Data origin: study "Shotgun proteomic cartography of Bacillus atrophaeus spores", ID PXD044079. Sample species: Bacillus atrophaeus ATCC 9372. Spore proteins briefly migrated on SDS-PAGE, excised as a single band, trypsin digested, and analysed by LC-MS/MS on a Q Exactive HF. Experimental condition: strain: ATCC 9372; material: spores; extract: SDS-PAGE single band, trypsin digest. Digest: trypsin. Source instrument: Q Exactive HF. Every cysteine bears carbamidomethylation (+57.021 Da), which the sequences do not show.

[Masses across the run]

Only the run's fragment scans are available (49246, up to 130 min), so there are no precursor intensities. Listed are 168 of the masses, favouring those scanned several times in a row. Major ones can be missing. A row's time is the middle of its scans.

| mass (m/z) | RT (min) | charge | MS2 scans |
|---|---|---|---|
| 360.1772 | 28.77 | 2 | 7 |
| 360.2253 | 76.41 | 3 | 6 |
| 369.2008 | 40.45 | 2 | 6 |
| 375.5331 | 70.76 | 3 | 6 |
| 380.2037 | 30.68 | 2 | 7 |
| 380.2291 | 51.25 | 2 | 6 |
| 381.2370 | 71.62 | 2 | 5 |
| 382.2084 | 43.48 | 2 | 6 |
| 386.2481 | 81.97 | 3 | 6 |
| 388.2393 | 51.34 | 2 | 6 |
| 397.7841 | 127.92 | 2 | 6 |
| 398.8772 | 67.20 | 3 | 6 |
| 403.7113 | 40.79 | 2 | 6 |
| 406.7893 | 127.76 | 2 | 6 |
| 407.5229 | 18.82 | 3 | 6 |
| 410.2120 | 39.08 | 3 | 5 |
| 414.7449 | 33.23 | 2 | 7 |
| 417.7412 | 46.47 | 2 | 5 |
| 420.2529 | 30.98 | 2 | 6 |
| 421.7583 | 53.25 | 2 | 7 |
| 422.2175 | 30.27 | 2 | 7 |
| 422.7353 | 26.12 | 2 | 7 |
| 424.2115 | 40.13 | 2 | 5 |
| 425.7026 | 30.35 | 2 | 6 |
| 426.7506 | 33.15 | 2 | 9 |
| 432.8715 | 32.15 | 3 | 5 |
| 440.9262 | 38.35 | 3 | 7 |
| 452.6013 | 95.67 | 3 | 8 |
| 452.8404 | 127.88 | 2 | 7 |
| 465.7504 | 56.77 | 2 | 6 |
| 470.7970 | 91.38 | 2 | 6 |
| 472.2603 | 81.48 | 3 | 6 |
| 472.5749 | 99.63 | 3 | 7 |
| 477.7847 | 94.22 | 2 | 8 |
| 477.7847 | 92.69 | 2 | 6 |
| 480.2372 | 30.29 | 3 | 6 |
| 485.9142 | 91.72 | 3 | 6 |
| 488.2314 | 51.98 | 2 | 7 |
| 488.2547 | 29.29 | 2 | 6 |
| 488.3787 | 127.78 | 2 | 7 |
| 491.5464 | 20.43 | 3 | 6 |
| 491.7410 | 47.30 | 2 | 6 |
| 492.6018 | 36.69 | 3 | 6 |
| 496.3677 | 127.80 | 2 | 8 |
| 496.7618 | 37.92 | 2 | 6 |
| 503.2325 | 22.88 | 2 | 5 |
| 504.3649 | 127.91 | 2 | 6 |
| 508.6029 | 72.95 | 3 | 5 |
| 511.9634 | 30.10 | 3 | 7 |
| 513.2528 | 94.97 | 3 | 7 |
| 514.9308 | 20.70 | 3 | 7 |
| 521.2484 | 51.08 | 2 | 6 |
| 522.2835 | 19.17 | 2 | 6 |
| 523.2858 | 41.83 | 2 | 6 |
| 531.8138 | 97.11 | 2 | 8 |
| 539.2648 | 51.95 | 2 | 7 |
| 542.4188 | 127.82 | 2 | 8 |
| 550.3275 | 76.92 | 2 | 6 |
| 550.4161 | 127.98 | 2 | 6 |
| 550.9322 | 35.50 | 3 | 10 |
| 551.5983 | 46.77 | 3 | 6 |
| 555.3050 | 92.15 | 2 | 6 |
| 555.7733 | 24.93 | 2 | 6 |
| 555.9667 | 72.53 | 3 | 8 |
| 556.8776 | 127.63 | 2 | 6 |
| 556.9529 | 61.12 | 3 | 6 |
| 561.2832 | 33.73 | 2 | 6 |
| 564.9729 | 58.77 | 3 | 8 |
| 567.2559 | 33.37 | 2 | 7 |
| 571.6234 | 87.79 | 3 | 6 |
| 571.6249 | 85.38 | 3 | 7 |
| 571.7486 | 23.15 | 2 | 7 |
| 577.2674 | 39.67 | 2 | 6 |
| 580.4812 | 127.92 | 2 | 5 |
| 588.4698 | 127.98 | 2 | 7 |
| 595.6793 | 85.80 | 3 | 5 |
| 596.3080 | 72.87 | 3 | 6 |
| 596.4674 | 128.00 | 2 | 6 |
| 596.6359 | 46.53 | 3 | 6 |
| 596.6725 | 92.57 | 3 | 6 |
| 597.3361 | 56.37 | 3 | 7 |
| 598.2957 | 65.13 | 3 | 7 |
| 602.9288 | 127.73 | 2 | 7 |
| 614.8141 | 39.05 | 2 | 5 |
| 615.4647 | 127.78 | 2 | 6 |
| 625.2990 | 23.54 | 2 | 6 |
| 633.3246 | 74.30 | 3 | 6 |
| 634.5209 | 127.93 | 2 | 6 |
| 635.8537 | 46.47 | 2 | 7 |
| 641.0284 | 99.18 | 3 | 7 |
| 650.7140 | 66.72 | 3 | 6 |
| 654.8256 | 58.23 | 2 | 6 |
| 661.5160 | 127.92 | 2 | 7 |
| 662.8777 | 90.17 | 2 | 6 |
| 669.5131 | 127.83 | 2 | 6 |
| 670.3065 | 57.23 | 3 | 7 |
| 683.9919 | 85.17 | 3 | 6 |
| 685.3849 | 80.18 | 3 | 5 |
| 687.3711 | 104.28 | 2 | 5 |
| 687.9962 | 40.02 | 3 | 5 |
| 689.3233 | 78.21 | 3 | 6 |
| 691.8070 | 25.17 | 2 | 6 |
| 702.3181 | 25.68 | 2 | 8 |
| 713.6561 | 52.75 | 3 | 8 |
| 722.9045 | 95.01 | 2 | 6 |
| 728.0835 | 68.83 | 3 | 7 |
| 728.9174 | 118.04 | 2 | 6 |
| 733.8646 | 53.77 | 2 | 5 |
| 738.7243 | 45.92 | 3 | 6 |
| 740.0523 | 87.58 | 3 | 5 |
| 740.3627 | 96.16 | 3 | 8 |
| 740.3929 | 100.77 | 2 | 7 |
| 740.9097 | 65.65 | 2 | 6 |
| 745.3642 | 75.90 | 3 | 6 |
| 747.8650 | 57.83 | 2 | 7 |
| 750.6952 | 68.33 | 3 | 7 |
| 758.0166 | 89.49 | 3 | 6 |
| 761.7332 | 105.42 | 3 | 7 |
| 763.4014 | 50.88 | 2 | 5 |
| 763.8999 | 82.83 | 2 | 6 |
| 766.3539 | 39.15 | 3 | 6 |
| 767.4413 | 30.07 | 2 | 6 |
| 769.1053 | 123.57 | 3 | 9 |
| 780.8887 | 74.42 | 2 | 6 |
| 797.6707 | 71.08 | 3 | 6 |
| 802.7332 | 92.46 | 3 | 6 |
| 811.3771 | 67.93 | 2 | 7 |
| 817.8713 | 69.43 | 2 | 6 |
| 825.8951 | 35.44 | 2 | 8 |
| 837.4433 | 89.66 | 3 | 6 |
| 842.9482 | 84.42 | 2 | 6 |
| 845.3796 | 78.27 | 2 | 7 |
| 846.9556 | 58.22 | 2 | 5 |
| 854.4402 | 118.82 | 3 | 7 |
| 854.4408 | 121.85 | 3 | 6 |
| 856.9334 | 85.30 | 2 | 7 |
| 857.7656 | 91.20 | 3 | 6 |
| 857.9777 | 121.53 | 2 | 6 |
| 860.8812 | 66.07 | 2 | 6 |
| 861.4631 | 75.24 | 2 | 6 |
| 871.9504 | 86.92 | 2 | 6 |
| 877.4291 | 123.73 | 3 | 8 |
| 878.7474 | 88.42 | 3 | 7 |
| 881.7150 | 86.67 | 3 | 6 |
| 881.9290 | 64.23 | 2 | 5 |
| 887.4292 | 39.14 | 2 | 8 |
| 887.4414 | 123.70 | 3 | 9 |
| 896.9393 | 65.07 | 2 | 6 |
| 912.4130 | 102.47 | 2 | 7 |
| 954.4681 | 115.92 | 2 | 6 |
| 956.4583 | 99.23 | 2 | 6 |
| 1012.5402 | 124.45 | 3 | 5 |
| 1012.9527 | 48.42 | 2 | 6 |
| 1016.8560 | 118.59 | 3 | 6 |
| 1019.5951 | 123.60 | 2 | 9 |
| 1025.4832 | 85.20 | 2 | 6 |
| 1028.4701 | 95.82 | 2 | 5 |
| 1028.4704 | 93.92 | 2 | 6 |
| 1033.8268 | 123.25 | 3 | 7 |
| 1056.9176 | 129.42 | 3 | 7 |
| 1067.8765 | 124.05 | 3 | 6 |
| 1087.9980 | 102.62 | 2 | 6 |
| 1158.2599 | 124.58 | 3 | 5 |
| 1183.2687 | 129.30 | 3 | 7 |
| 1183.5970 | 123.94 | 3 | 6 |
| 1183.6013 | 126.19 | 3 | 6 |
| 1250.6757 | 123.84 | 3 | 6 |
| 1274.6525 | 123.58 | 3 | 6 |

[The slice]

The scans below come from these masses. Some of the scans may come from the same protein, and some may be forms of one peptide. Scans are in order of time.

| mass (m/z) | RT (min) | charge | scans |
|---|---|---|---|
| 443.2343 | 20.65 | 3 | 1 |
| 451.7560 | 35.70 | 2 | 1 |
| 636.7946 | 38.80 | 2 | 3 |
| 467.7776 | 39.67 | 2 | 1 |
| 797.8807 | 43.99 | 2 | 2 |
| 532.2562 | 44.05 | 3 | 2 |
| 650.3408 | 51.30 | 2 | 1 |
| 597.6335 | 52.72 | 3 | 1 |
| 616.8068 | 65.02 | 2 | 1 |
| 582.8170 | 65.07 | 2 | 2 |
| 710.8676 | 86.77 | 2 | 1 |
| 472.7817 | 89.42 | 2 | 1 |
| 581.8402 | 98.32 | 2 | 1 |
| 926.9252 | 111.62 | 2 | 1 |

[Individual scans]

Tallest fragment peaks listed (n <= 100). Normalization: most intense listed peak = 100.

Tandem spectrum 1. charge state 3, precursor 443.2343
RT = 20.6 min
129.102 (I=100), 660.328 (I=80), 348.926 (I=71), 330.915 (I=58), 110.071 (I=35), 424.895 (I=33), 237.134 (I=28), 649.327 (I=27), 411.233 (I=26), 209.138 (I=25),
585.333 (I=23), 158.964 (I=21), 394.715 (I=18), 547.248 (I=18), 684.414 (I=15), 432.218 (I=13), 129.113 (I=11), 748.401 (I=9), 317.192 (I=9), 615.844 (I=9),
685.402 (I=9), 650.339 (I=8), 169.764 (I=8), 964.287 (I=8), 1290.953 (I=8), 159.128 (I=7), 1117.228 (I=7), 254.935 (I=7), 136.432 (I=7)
Annotated peaks: no ion series assigned
Proposed peptide: unknown

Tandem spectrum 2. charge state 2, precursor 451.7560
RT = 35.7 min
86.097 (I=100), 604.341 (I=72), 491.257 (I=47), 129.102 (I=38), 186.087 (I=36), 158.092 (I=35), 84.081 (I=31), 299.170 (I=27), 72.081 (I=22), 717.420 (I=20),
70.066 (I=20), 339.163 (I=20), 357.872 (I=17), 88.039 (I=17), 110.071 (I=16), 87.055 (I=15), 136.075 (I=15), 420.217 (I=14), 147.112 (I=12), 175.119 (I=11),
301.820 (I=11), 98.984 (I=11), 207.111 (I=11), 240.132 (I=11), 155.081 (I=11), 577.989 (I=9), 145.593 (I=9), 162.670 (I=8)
Annotated peaks: no ion series assigned
Proposed peptide: no peptide assigned

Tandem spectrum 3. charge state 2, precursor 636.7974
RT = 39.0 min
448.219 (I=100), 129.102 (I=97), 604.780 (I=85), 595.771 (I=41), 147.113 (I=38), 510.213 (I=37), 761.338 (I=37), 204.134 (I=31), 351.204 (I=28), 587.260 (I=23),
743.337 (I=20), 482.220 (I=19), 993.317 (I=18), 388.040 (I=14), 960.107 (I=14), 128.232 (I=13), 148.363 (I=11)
Annotated peaks: 147.113 y1 +K; 129.102 y1-H2O
Proposed peptide: KDAEDWFFSK
Confidence: 0.60
Next best: something else, probability 0.40

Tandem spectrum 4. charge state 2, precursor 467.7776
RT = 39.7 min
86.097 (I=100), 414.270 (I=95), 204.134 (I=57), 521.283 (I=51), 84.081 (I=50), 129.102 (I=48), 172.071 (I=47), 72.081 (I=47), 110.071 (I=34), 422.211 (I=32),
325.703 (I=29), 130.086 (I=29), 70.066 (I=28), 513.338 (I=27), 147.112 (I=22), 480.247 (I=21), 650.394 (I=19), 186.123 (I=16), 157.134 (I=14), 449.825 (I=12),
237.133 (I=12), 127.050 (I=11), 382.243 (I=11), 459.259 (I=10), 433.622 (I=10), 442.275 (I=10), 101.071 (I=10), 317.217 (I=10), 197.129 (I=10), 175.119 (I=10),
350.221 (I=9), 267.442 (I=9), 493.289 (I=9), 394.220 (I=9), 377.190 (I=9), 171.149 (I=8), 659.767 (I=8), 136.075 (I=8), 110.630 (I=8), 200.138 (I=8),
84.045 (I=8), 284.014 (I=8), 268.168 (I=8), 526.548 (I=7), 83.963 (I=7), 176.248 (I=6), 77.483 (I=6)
Annotated peaks: no ion series assigned
Proposed peptide: unknown

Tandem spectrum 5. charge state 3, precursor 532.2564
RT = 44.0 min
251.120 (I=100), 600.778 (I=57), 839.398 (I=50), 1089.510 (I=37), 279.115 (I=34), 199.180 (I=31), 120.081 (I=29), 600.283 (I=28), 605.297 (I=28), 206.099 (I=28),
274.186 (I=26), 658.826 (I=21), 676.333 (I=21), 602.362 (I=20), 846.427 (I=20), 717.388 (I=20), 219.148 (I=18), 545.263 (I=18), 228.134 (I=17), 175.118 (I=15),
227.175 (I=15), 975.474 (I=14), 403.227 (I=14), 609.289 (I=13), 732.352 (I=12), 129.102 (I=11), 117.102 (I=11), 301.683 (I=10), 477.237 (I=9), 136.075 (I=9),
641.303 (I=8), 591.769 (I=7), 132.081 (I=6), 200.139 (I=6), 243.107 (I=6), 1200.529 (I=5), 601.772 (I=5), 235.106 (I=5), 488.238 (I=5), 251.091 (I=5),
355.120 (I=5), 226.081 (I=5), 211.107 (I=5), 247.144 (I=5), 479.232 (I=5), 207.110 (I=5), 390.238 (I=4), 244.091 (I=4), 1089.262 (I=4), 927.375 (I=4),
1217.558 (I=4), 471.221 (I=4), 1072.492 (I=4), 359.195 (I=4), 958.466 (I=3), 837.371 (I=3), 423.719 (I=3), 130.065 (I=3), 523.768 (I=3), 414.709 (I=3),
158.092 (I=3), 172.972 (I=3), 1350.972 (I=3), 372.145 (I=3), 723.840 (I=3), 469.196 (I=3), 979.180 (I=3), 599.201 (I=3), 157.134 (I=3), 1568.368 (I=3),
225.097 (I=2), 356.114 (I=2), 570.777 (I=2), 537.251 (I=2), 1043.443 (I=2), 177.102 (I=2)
Annotated peaks: 175.118 y1 +R; 274.186 y2 +V; 403.227 y3 +E; 602.362 y5 +AK; 301.683 y5(2+); 717.388 y6 +D; 359.195 y6(2+); 846.427 y7 +E; 423.719 y7(2+); 975.474 y8 +E; 488.238 y8(2+); 1089.510 y9 +N; 545.263 y9(2+); 1217.558 y10 +Q; 609.289 y10(2+); 658.826 y11(2+) +V; 732.352 y12(2+) +F; 279.115 b2 +MF; 158.092 y1-NH3; 414.709 y7-H2O(2+); 479.232 y8-H2O(2+); 1072.492 y9-NH3; 1200.529 y10-NH3; 600.283 y10-H2O(2+); 600.778 y10-NH3(2+); 723.840 y12-NH3(2+); 251.120 a2; 200.139 AK internal; 219.148 FV-CO internal; 226.081 NE-H2O internal; 228.134 VQ internal; 243.107 QN internal; 244.091 NE internal; 247.144 FV internal; 471.221 VQNE internal; 120.081 Imm-F
Proposed peptide: MFVQNEEDAKEVR
Confidence: 0.99

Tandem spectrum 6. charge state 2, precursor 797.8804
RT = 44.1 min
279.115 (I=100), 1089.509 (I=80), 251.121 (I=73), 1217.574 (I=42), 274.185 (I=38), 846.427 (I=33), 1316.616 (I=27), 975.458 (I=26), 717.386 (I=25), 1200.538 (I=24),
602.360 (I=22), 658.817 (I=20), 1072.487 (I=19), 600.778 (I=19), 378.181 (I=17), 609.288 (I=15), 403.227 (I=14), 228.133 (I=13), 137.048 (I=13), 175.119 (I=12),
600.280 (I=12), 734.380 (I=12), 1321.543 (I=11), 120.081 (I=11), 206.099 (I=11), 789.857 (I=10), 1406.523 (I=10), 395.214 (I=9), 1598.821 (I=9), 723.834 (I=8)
Same neutral mass as scan 5, at another charge and at about the same time. Shared peaks include scan 5's y5, y6, y7, y8, y9, y10, y10(2+) and y11(2+).
Annotated peaks: 175.119 y1 +R; 274.185 y2 +V; 403.227 y3 +E; 602.360 y5 +AK; 717.386 y6 +D; 846.427 y7 +E; 975.458 y8 +E; 1089.509 y9 +N; 1217.574 y10 +Q; 609.288 y10(2+); 658.817 y11(2+) +V; 279.115 b2 +MF; 378.181 b3 +V; 1072.487 y9-NH3; 1200.538 y10-NH3; 600.280 y10-H2O(2+); 600.778 y10-NH3(2+); 723.834 y12-NH3(2+); 251.121 a2; 228.133 VQ internal; 120.081 Imm-F
Proposed peptide: MFVQNEEDAKEVR
Confidence: 0.99

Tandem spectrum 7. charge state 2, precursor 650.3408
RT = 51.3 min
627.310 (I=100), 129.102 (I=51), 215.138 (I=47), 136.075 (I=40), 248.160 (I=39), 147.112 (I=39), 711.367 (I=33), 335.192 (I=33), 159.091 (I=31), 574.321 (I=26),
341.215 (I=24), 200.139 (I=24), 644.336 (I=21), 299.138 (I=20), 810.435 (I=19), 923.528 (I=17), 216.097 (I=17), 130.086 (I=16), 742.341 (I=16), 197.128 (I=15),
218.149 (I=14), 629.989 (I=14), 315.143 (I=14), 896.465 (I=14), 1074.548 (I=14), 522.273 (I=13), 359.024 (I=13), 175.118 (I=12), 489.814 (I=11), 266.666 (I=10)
Annotated peaks: 147.112 y1 +K; 218.149 y2 +A; 574.321 y6; 711.367 y7 +H; 810.435 y8 +V; 923.528 y9 +L; 896.465 b9; 129.102 y1-H2O; 130.086 y1-NH3; 200.139 y2-H2O
Proposed peptide: SASMLVHGIGEAK
Confidence: 0.99

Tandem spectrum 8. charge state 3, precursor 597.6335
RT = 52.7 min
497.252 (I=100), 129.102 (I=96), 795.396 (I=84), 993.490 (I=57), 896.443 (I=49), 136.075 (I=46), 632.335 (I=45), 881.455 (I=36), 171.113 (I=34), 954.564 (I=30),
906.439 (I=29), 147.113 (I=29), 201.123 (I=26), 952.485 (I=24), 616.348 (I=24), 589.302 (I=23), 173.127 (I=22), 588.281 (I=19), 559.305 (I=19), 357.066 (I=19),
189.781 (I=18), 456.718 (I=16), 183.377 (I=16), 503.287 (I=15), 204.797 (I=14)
Annotated peaks: 147.113 y1 +K; 993.490 y8; 497.252 y8(2+); 171.113 b2 +LG; 129.102 y1-H2O; 136.075 Imm-Y
Proposed peptide: LGQERDVHIYNM(+15.99)ATK
Confidence: 0.45
Next best: something else, probability 0.55

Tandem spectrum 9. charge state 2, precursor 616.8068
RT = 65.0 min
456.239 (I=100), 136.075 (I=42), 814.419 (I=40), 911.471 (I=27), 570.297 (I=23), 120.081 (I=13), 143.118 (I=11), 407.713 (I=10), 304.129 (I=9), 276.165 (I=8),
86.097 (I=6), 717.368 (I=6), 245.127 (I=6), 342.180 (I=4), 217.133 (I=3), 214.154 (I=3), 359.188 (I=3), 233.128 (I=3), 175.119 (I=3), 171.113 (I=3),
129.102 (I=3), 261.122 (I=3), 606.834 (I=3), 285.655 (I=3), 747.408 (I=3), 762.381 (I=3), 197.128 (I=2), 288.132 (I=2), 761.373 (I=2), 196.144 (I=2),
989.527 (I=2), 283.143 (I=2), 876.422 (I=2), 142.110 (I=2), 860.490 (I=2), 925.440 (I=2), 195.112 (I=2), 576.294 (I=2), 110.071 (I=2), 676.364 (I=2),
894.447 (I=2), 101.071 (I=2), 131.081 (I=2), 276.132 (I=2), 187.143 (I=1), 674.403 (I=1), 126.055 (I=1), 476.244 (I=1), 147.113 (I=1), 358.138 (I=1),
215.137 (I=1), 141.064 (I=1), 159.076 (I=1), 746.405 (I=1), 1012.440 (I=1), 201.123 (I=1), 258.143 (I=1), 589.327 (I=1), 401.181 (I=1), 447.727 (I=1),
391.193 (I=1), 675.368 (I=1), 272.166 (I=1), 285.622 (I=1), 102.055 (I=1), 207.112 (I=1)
Annotated peaks: 175.119 y1 +R; 570.297 y5; 285.655 y5(2+); 717.368 y6 +F; 359.188 y6(2+); 814.419 y7 +P; 407.713 y7(2+); 911.471 y8 +P; 456.239 y8(2+); 159.076 b2 +GT; 342.180 y3-NH3; 894.447 y8-NH3; 447.727 y8-NH3(2+); 141.064 b2-H2O; 304.129 b3-H2O; 401.181 b4-H2O; 131.081 a2; 195.112 PP internal; 217.133 PF-CO internal; 233.128 YP-CO internal; 245.127 PF internal; 261.122 YP internal; 120.081 Imm-F; 136.075 Imm-Y
Proposed peptide: GTYPPFPNSPR
Confidence: 0.99

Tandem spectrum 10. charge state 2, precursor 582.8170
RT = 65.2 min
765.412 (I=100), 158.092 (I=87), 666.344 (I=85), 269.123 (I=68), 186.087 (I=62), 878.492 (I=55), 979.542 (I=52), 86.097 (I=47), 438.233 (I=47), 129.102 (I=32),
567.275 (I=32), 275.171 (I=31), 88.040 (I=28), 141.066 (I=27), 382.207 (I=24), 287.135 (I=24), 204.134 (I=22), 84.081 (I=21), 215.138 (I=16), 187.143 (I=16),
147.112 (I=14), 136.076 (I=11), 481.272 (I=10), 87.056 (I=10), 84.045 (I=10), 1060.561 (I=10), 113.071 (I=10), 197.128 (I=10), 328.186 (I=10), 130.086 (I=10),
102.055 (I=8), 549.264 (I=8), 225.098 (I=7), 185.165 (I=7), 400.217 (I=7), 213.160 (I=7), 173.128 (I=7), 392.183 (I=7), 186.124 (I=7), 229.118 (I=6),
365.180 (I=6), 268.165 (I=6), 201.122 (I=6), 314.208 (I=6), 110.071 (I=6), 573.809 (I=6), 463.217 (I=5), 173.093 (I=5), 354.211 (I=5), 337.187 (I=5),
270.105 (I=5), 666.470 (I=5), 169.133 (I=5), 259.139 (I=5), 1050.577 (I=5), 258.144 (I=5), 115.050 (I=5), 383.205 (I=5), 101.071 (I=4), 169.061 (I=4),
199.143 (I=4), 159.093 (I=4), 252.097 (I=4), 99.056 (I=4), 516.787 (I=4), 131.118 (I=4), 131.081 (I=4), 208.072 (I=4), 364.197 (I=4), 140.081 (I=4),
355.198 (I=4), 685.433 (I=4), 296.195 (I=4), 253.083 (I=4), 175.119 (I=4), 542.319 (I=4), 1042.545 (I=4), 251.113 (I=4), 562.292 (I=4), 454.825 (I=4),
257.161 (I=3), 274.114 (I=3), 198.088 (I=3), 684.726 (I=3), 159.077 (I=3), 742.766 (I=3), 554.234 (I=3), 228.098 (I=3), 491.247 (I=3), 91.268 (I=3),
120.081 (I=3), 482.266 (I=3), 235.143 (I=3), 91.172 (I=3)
Annotated peaks: 147.112 y1 +K; 204.134 y2 +G; 275.171 y3 +A; 438.233 y4 +Y; 567.275 y5 +E; 666.344 y6 +V; 765.412 y7 +V; 878.492 y8 +L; 979.542 y9 +T; 1050.577 y10 +A; 186.087 b2 +NA; 287.135 b3 +T; 400.217 b4 +L; 129.102 y1-H2O; 130.086 y1-NH3; 186.124 y2-H2O; 257.161 y3-H2O; 258.144 y3-NH3; 549.264 y5-H2O; 516.787 y10-H2O(2+); 169.061 b2-NH3; 269.123 b3-H2O; 270.105 b3-NH3; 382.207 b4-H2O; 481.272 b5-H2O; 87.056 a1; 158.092 a2; 259.139 a3; 573.809 parent-H2O(2+); 173.093 AT internal; 185.165 LV-CO internal; 187.143 TL-CO internal; 197.128 TL-H2O internal; 199.143 VV internal; 201.122 VE-CO internal; 213.160 LV internal; 215.138 TL internal; 229.118 VE internal; 296.195 TLV-H2O internal; 314.208 TLV internal; 328.186 VVE internal; 392.183 VEY internal; 463.217 VEYA internal; 491.247 VVEY internal; 84.045 Imm-E-H2O; 84.081 Imm-K-NH3; 86.097 Imm-L/I; 102.055 Imm-E; 136.076 Imm-Y; 159.093 a2+i
Proposed peptide: NATLVVEYAGK
Confidence: 0.99

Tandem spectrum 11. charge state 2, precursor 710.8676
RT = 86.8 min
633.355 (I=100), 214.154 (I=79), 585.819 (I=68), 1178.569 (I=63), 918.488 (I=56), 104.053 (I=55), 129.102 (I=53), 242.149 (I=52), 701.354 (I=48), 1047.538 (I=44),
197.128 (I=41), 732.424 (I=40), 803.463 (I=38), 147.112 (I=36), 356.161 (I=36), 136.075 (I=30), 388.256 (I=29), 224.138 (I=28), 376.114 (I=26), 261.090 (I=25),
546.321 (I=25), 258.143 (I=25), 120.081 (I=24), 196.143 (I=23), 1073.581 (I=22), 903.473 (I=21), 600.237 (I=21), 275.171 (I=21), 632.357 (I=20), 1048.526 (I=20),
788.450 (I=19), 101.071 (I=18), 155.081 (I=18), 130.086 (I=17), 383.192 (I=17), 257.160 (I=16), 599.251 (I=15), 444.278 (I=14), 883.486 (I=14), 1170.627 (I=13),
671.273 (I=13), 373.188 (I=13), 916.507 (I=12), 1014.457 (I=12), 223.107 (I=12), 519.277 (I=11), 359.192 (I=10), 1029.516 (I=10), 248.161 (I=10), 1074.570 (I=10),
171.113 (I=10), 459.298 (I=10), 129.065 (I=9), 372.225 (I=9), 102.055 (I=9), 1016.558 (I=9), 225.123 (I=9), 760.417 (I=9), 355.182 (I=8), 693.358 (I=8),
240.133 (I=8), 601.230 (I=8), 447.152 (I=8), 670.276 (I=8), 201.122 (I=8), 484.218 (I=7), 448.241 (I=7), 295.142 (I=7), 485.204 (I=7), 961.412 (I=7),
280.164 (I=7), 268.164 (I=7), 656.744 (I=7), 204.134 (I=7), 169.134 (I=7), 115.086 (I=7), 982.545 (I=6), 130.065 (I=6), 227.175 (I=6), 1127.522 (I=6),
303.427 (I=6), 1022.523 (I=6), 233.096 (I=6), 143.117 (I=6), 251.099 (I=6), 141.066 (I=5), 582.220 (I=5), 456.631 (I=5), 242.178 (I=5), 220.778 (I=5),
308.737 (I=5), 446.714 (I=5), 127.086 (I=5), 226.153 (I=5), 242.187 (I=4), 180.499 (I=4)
Annotated peaks: 147.112 y1 +K; 248.161 y2 +T; 448.241 y4 +AE; 519.277 y5 +A; 632.357 y6 +I; 788.450 y8 +GV; 903.473 y9 +D; 1016.558 y10 +L; 1073.581 y11 +G; 1170.627 y12 +P; 585.819 y12(2+); 251.099 b2 +YS; 129.102 y1-H2O; 130.086 y1-NH3; 359.192 y3-H2O; 233.096 b2-H2O; 223.107 a2; 102.055 Imm-E; 136.075 Imm-Y
Proposed peptide: YSPGLDGVIAAETK
Confidence: 0.99
Likely co-fragmented peptide: QLMEDAVSSALQK/2 at m/z 710.36, with 242.149 b2; 275.171 y2; 373.188 b3; 388.256 y3; 546.321 y5; 633.355 y6; 732.424 y7; 803.463 y8; 918.488 y9; 1178.569 y11

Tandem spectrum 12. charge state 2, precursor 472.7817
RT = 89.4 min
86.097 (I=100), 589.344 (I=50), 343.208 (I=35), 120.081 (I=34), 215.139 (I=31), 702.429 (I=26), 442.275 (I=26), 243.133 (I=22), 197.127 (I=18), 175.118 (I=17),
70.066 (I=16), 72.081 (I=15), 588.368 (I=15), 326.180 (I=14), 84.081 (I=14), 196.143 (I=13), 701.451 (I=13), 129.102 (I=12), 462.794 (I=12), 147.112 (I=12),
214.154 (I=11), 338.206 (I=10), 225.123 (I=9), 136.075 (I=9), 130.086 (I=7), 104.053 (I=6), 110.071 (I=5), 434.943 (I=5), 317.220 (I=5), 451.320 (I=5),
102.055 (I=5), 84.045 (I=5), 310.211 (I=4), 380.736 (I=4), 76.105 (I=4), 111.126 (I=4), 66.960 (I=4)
Annotated peaks: 175.118 y1 +R; 343.208 y3 +PA; 442.275 y4 +V; 589.344 y5 +F; 702.429 y6 +L; 243.133 b2 +EL; 326.180 y3-NH3; 225.123 b2-H2O; 338.206 b3-H2O; 102.055 a1; 215.139 a2; 197.127 VP internal; 70.066 Imm-P; 72.081 Imm-V; 84.045 Imm-E-H2O; 86.097 Imm-L/I; 120.081 Imm-F
Proposed peptide: ELLFVPAR
Confidence: 0.99

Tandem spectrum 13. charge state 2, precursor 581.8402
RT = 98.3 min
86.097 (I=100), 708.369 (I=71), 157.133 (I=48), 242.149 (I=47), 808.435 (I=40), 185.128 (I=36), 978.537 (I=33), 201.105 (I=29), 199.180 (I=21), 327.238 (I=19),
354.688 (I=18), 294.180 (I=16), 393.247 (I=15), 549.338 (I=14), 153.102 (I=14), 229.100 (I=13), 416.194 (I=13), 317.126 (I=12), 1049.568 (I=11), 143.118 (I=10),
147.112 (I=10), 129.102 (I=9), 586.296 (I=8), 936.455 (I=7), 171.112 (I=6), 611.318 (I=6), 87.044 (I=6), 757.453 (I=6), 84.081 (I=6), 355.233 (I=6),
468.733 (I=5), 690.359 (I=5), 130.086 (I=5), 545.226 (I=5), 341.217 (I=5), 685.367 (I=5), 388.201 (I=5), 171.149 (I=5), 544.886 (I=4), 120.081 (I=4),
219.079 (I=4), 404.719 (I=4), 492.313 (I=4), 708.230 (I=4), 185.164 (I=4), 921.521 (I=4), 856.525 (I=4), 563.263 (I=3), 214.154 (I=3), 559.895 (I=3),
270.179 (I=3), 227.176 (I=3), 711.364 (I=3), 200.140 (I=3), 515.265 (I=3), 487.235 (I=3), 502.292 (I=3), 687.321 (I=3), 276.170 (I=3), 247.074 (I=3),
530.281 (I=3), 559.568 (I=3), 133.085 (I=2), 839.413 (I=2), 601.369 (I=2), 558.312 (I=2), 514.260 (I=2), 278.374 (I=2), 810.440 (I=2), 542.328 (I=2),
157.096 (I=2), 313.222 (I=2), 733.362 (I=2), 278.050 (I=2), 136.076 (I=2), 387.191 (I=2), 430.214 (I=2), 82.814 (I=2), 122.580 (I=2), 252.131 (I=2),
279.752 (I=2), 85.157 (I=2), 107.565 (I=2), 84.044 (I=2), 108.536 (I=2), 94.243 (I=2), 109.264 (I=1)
Annotated peaks: 147.112 y1 +K; 294.180 y2 +F; 393.247 y3 +V; 492.313 y4 +V; 549.338 y5 +G; 808.435 y7 +VC; 404.719 y7(2+); 921.521 y8 +L; 978.537 y9 +G; 1049.568 y10 +A; 185.128 b2 +LA; 242.149 b3 +G; 355.233 b4 +L; 129.102 y1-H2O; 130.086 y1-NH3; 276.170 y2-H2O; 157.133 a2; 214.154 a3; 327.238 a4; 143.118 GL-CO internal; 157.096 GV internal; 171.112 GL internal; 270.179 GLV internal; 317.126 VCG internal; 341.217 AGLV internal; 416.194 VCGV internal; 84.081 Imm-K-NH3; 86.097 Imm-L/I; 120.081 Imm-F
Proposed peptide: LAGLVCGVVFK
Confidence: 0.90
Likely co-fragmented peptide: LIPMPPGYFK/2 at m/z 581.82, with 227.176 b2; 514.260 y4; 611.318 y5; 708.369 y6; 839.413 y7; 936.455 y8

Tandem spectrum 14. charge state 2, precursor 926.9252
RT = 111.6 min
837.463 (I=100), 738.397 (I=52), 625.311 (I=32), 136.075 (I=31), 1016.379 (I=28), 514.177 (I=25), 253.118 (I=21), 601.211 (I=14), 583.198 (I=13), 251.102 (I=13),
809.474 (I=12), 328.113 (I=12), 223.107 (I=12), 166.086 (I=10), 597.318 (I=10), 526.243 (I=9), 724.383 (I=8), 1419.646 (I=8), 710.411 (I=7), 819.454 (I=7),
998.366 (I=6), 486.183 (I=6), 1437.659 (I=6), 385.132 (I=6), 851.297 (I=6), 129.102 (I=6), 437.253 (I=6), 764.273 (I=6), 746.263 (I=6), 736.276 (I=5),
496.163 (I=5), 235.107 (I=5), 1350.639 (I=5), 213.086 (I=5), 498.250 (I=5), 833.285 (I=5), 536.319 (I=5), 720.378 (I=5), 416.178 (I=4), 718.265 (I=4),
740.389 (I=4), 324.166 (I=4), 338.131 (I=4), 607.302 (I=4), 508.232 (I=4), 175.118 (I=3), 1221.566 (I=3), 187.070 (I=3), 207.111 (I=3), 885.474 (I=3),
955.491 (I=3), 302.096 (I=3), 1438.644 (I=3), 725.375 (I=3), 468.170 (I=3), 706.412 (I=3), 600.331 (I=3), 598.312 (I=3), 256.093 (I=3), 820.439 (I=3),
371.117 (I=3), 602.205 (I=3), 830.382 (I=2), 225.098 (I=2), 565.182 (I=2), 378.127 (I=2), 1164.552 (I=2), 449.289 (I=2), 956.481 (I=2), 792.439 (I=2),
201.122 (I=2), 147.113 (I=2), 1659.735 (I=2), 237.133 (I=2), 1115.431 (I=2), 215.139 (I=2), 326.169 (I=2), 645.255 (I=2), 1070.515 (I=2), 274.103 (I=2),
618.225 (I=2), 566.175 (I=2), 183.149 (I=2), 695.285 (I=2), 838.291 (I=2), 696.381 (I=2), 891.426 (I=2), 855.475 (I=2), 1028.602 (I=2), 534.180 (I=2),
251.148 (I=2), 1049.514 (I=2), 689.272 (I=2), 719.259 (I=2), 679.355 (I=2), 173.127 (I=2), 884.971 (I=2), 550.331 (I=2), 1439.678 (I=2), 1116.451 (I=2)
Annotated peaks: 166.086 y1 +F; 253.118 y2 +S; 416.178 y3 +Y; 689.272 y6 +GES; 1016.379 y9 +PDD; 1115.431 y10 +V; 526.243 b5; 625.311 b6 +V; 738.397 b7 +L; 837.463 b8 +V; 1164.552 b11 +PDD; 1350.639 b13 +GE; 1437.659 b14 +S; 235.107 y2-H2O; 998.366 y9-H2O; 508.232 b5-H2O; 607.302 b6-H2O; 720.378 b7-H2O; 819.454 b8-H2O; 1419.646 b14-H2O; 498.250 a5; 597.318 a6; 173.127 LS-CO internal; 187.070 GE internal; 201.122 LS internal; 213.086 PD internal; 223.107 SY-CO internal; 225.098 SH internal; 237.133 HV internal; 251.102 SY internal; 256.093 GES-H2O internal; 274.103 GES internal; 302.096 DGE internal; 324.166 SHV internal; 328.113 PDD internal; 338.131 SYS internal; 385.132 PDDG internal; 449.289 HVLV internal; 514.177 PDDGE internal; 601.211 PDDGES internal; 136.075 Imm-Y
Proposed peptide: GMLSHVLVPDDGESYSF
Confidence: 0.99

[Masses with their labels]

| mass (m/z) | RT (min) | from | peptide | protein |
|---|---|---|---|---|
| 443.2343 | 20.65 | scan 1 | unassigned | - |
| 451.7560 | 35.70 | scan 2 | unassigned | - |
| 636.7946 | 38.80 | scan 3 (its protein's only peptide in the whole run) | KDAEDWFFSK (uncertain) | KRT17 of Homo sapiens (or a close relative), a contaminant, if the peptide is right (rests on one peptide) |
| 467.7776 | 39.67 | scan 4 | unassigned | - |
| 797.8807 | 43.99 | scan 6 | MFVQNEEDAKEVR | Beta-lactamase (A0ABM5LT42) |
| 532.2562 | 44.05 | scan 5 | MFVQNEEDAKEVR | Beta-lactamase (A0ABM5LT42) |
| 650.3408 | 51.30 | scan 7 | SASMLVHGIGEAK | CggR (A0ABM5M1G5) |
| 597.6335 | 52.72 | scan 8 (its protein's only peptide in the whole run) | LGQERDVHIYNM(+15.99)ATK (only a guess) | RNA polymerase-associated helicase protein (A0ABM5LYY0), if the peptide is right (rests on one peptide) |
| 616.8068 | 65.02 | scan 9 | GTYPPFPNSPR | Beta-lactamase (A0ABM5LT42) |
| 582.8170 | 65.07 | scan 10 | NATLVVEYAGK | Beta-lactamase (A0ABM5LT42) |
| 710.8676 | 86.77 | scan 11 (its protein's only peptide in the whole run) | YSPGLDGVIAAETK | Citrate synthase (A0ABN3ZFI8) (rests on one peptide) |
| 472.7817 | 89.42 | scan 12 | ELLFVPAR | CggR (A0ABM5M1G5) |
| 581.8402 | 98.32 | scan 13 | LAGLVCGVVFK | Beta-lactamase (A0ABM5LT42) |
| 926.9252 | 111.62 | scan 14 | GMLSHVLVPDDGESYSF | Beta-lactamase (A0ABM5LT42) |

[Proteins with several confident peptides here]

- Scans 5, 6, 9, 10, 13 and 14: 5 peptides of Beta-lactamase (BATR1942_00315, A0ABM5LT42). These scans cover residues 8-18, 30-40, 88-100, 136-146 and 237-253 of its 253 residues.
- Scans 7 and 12: 2 peptides of CggR (BATR1942_14960, A0ABM5M1G5). These scans cover residues 168-175 and 233-245 of its 345 residues.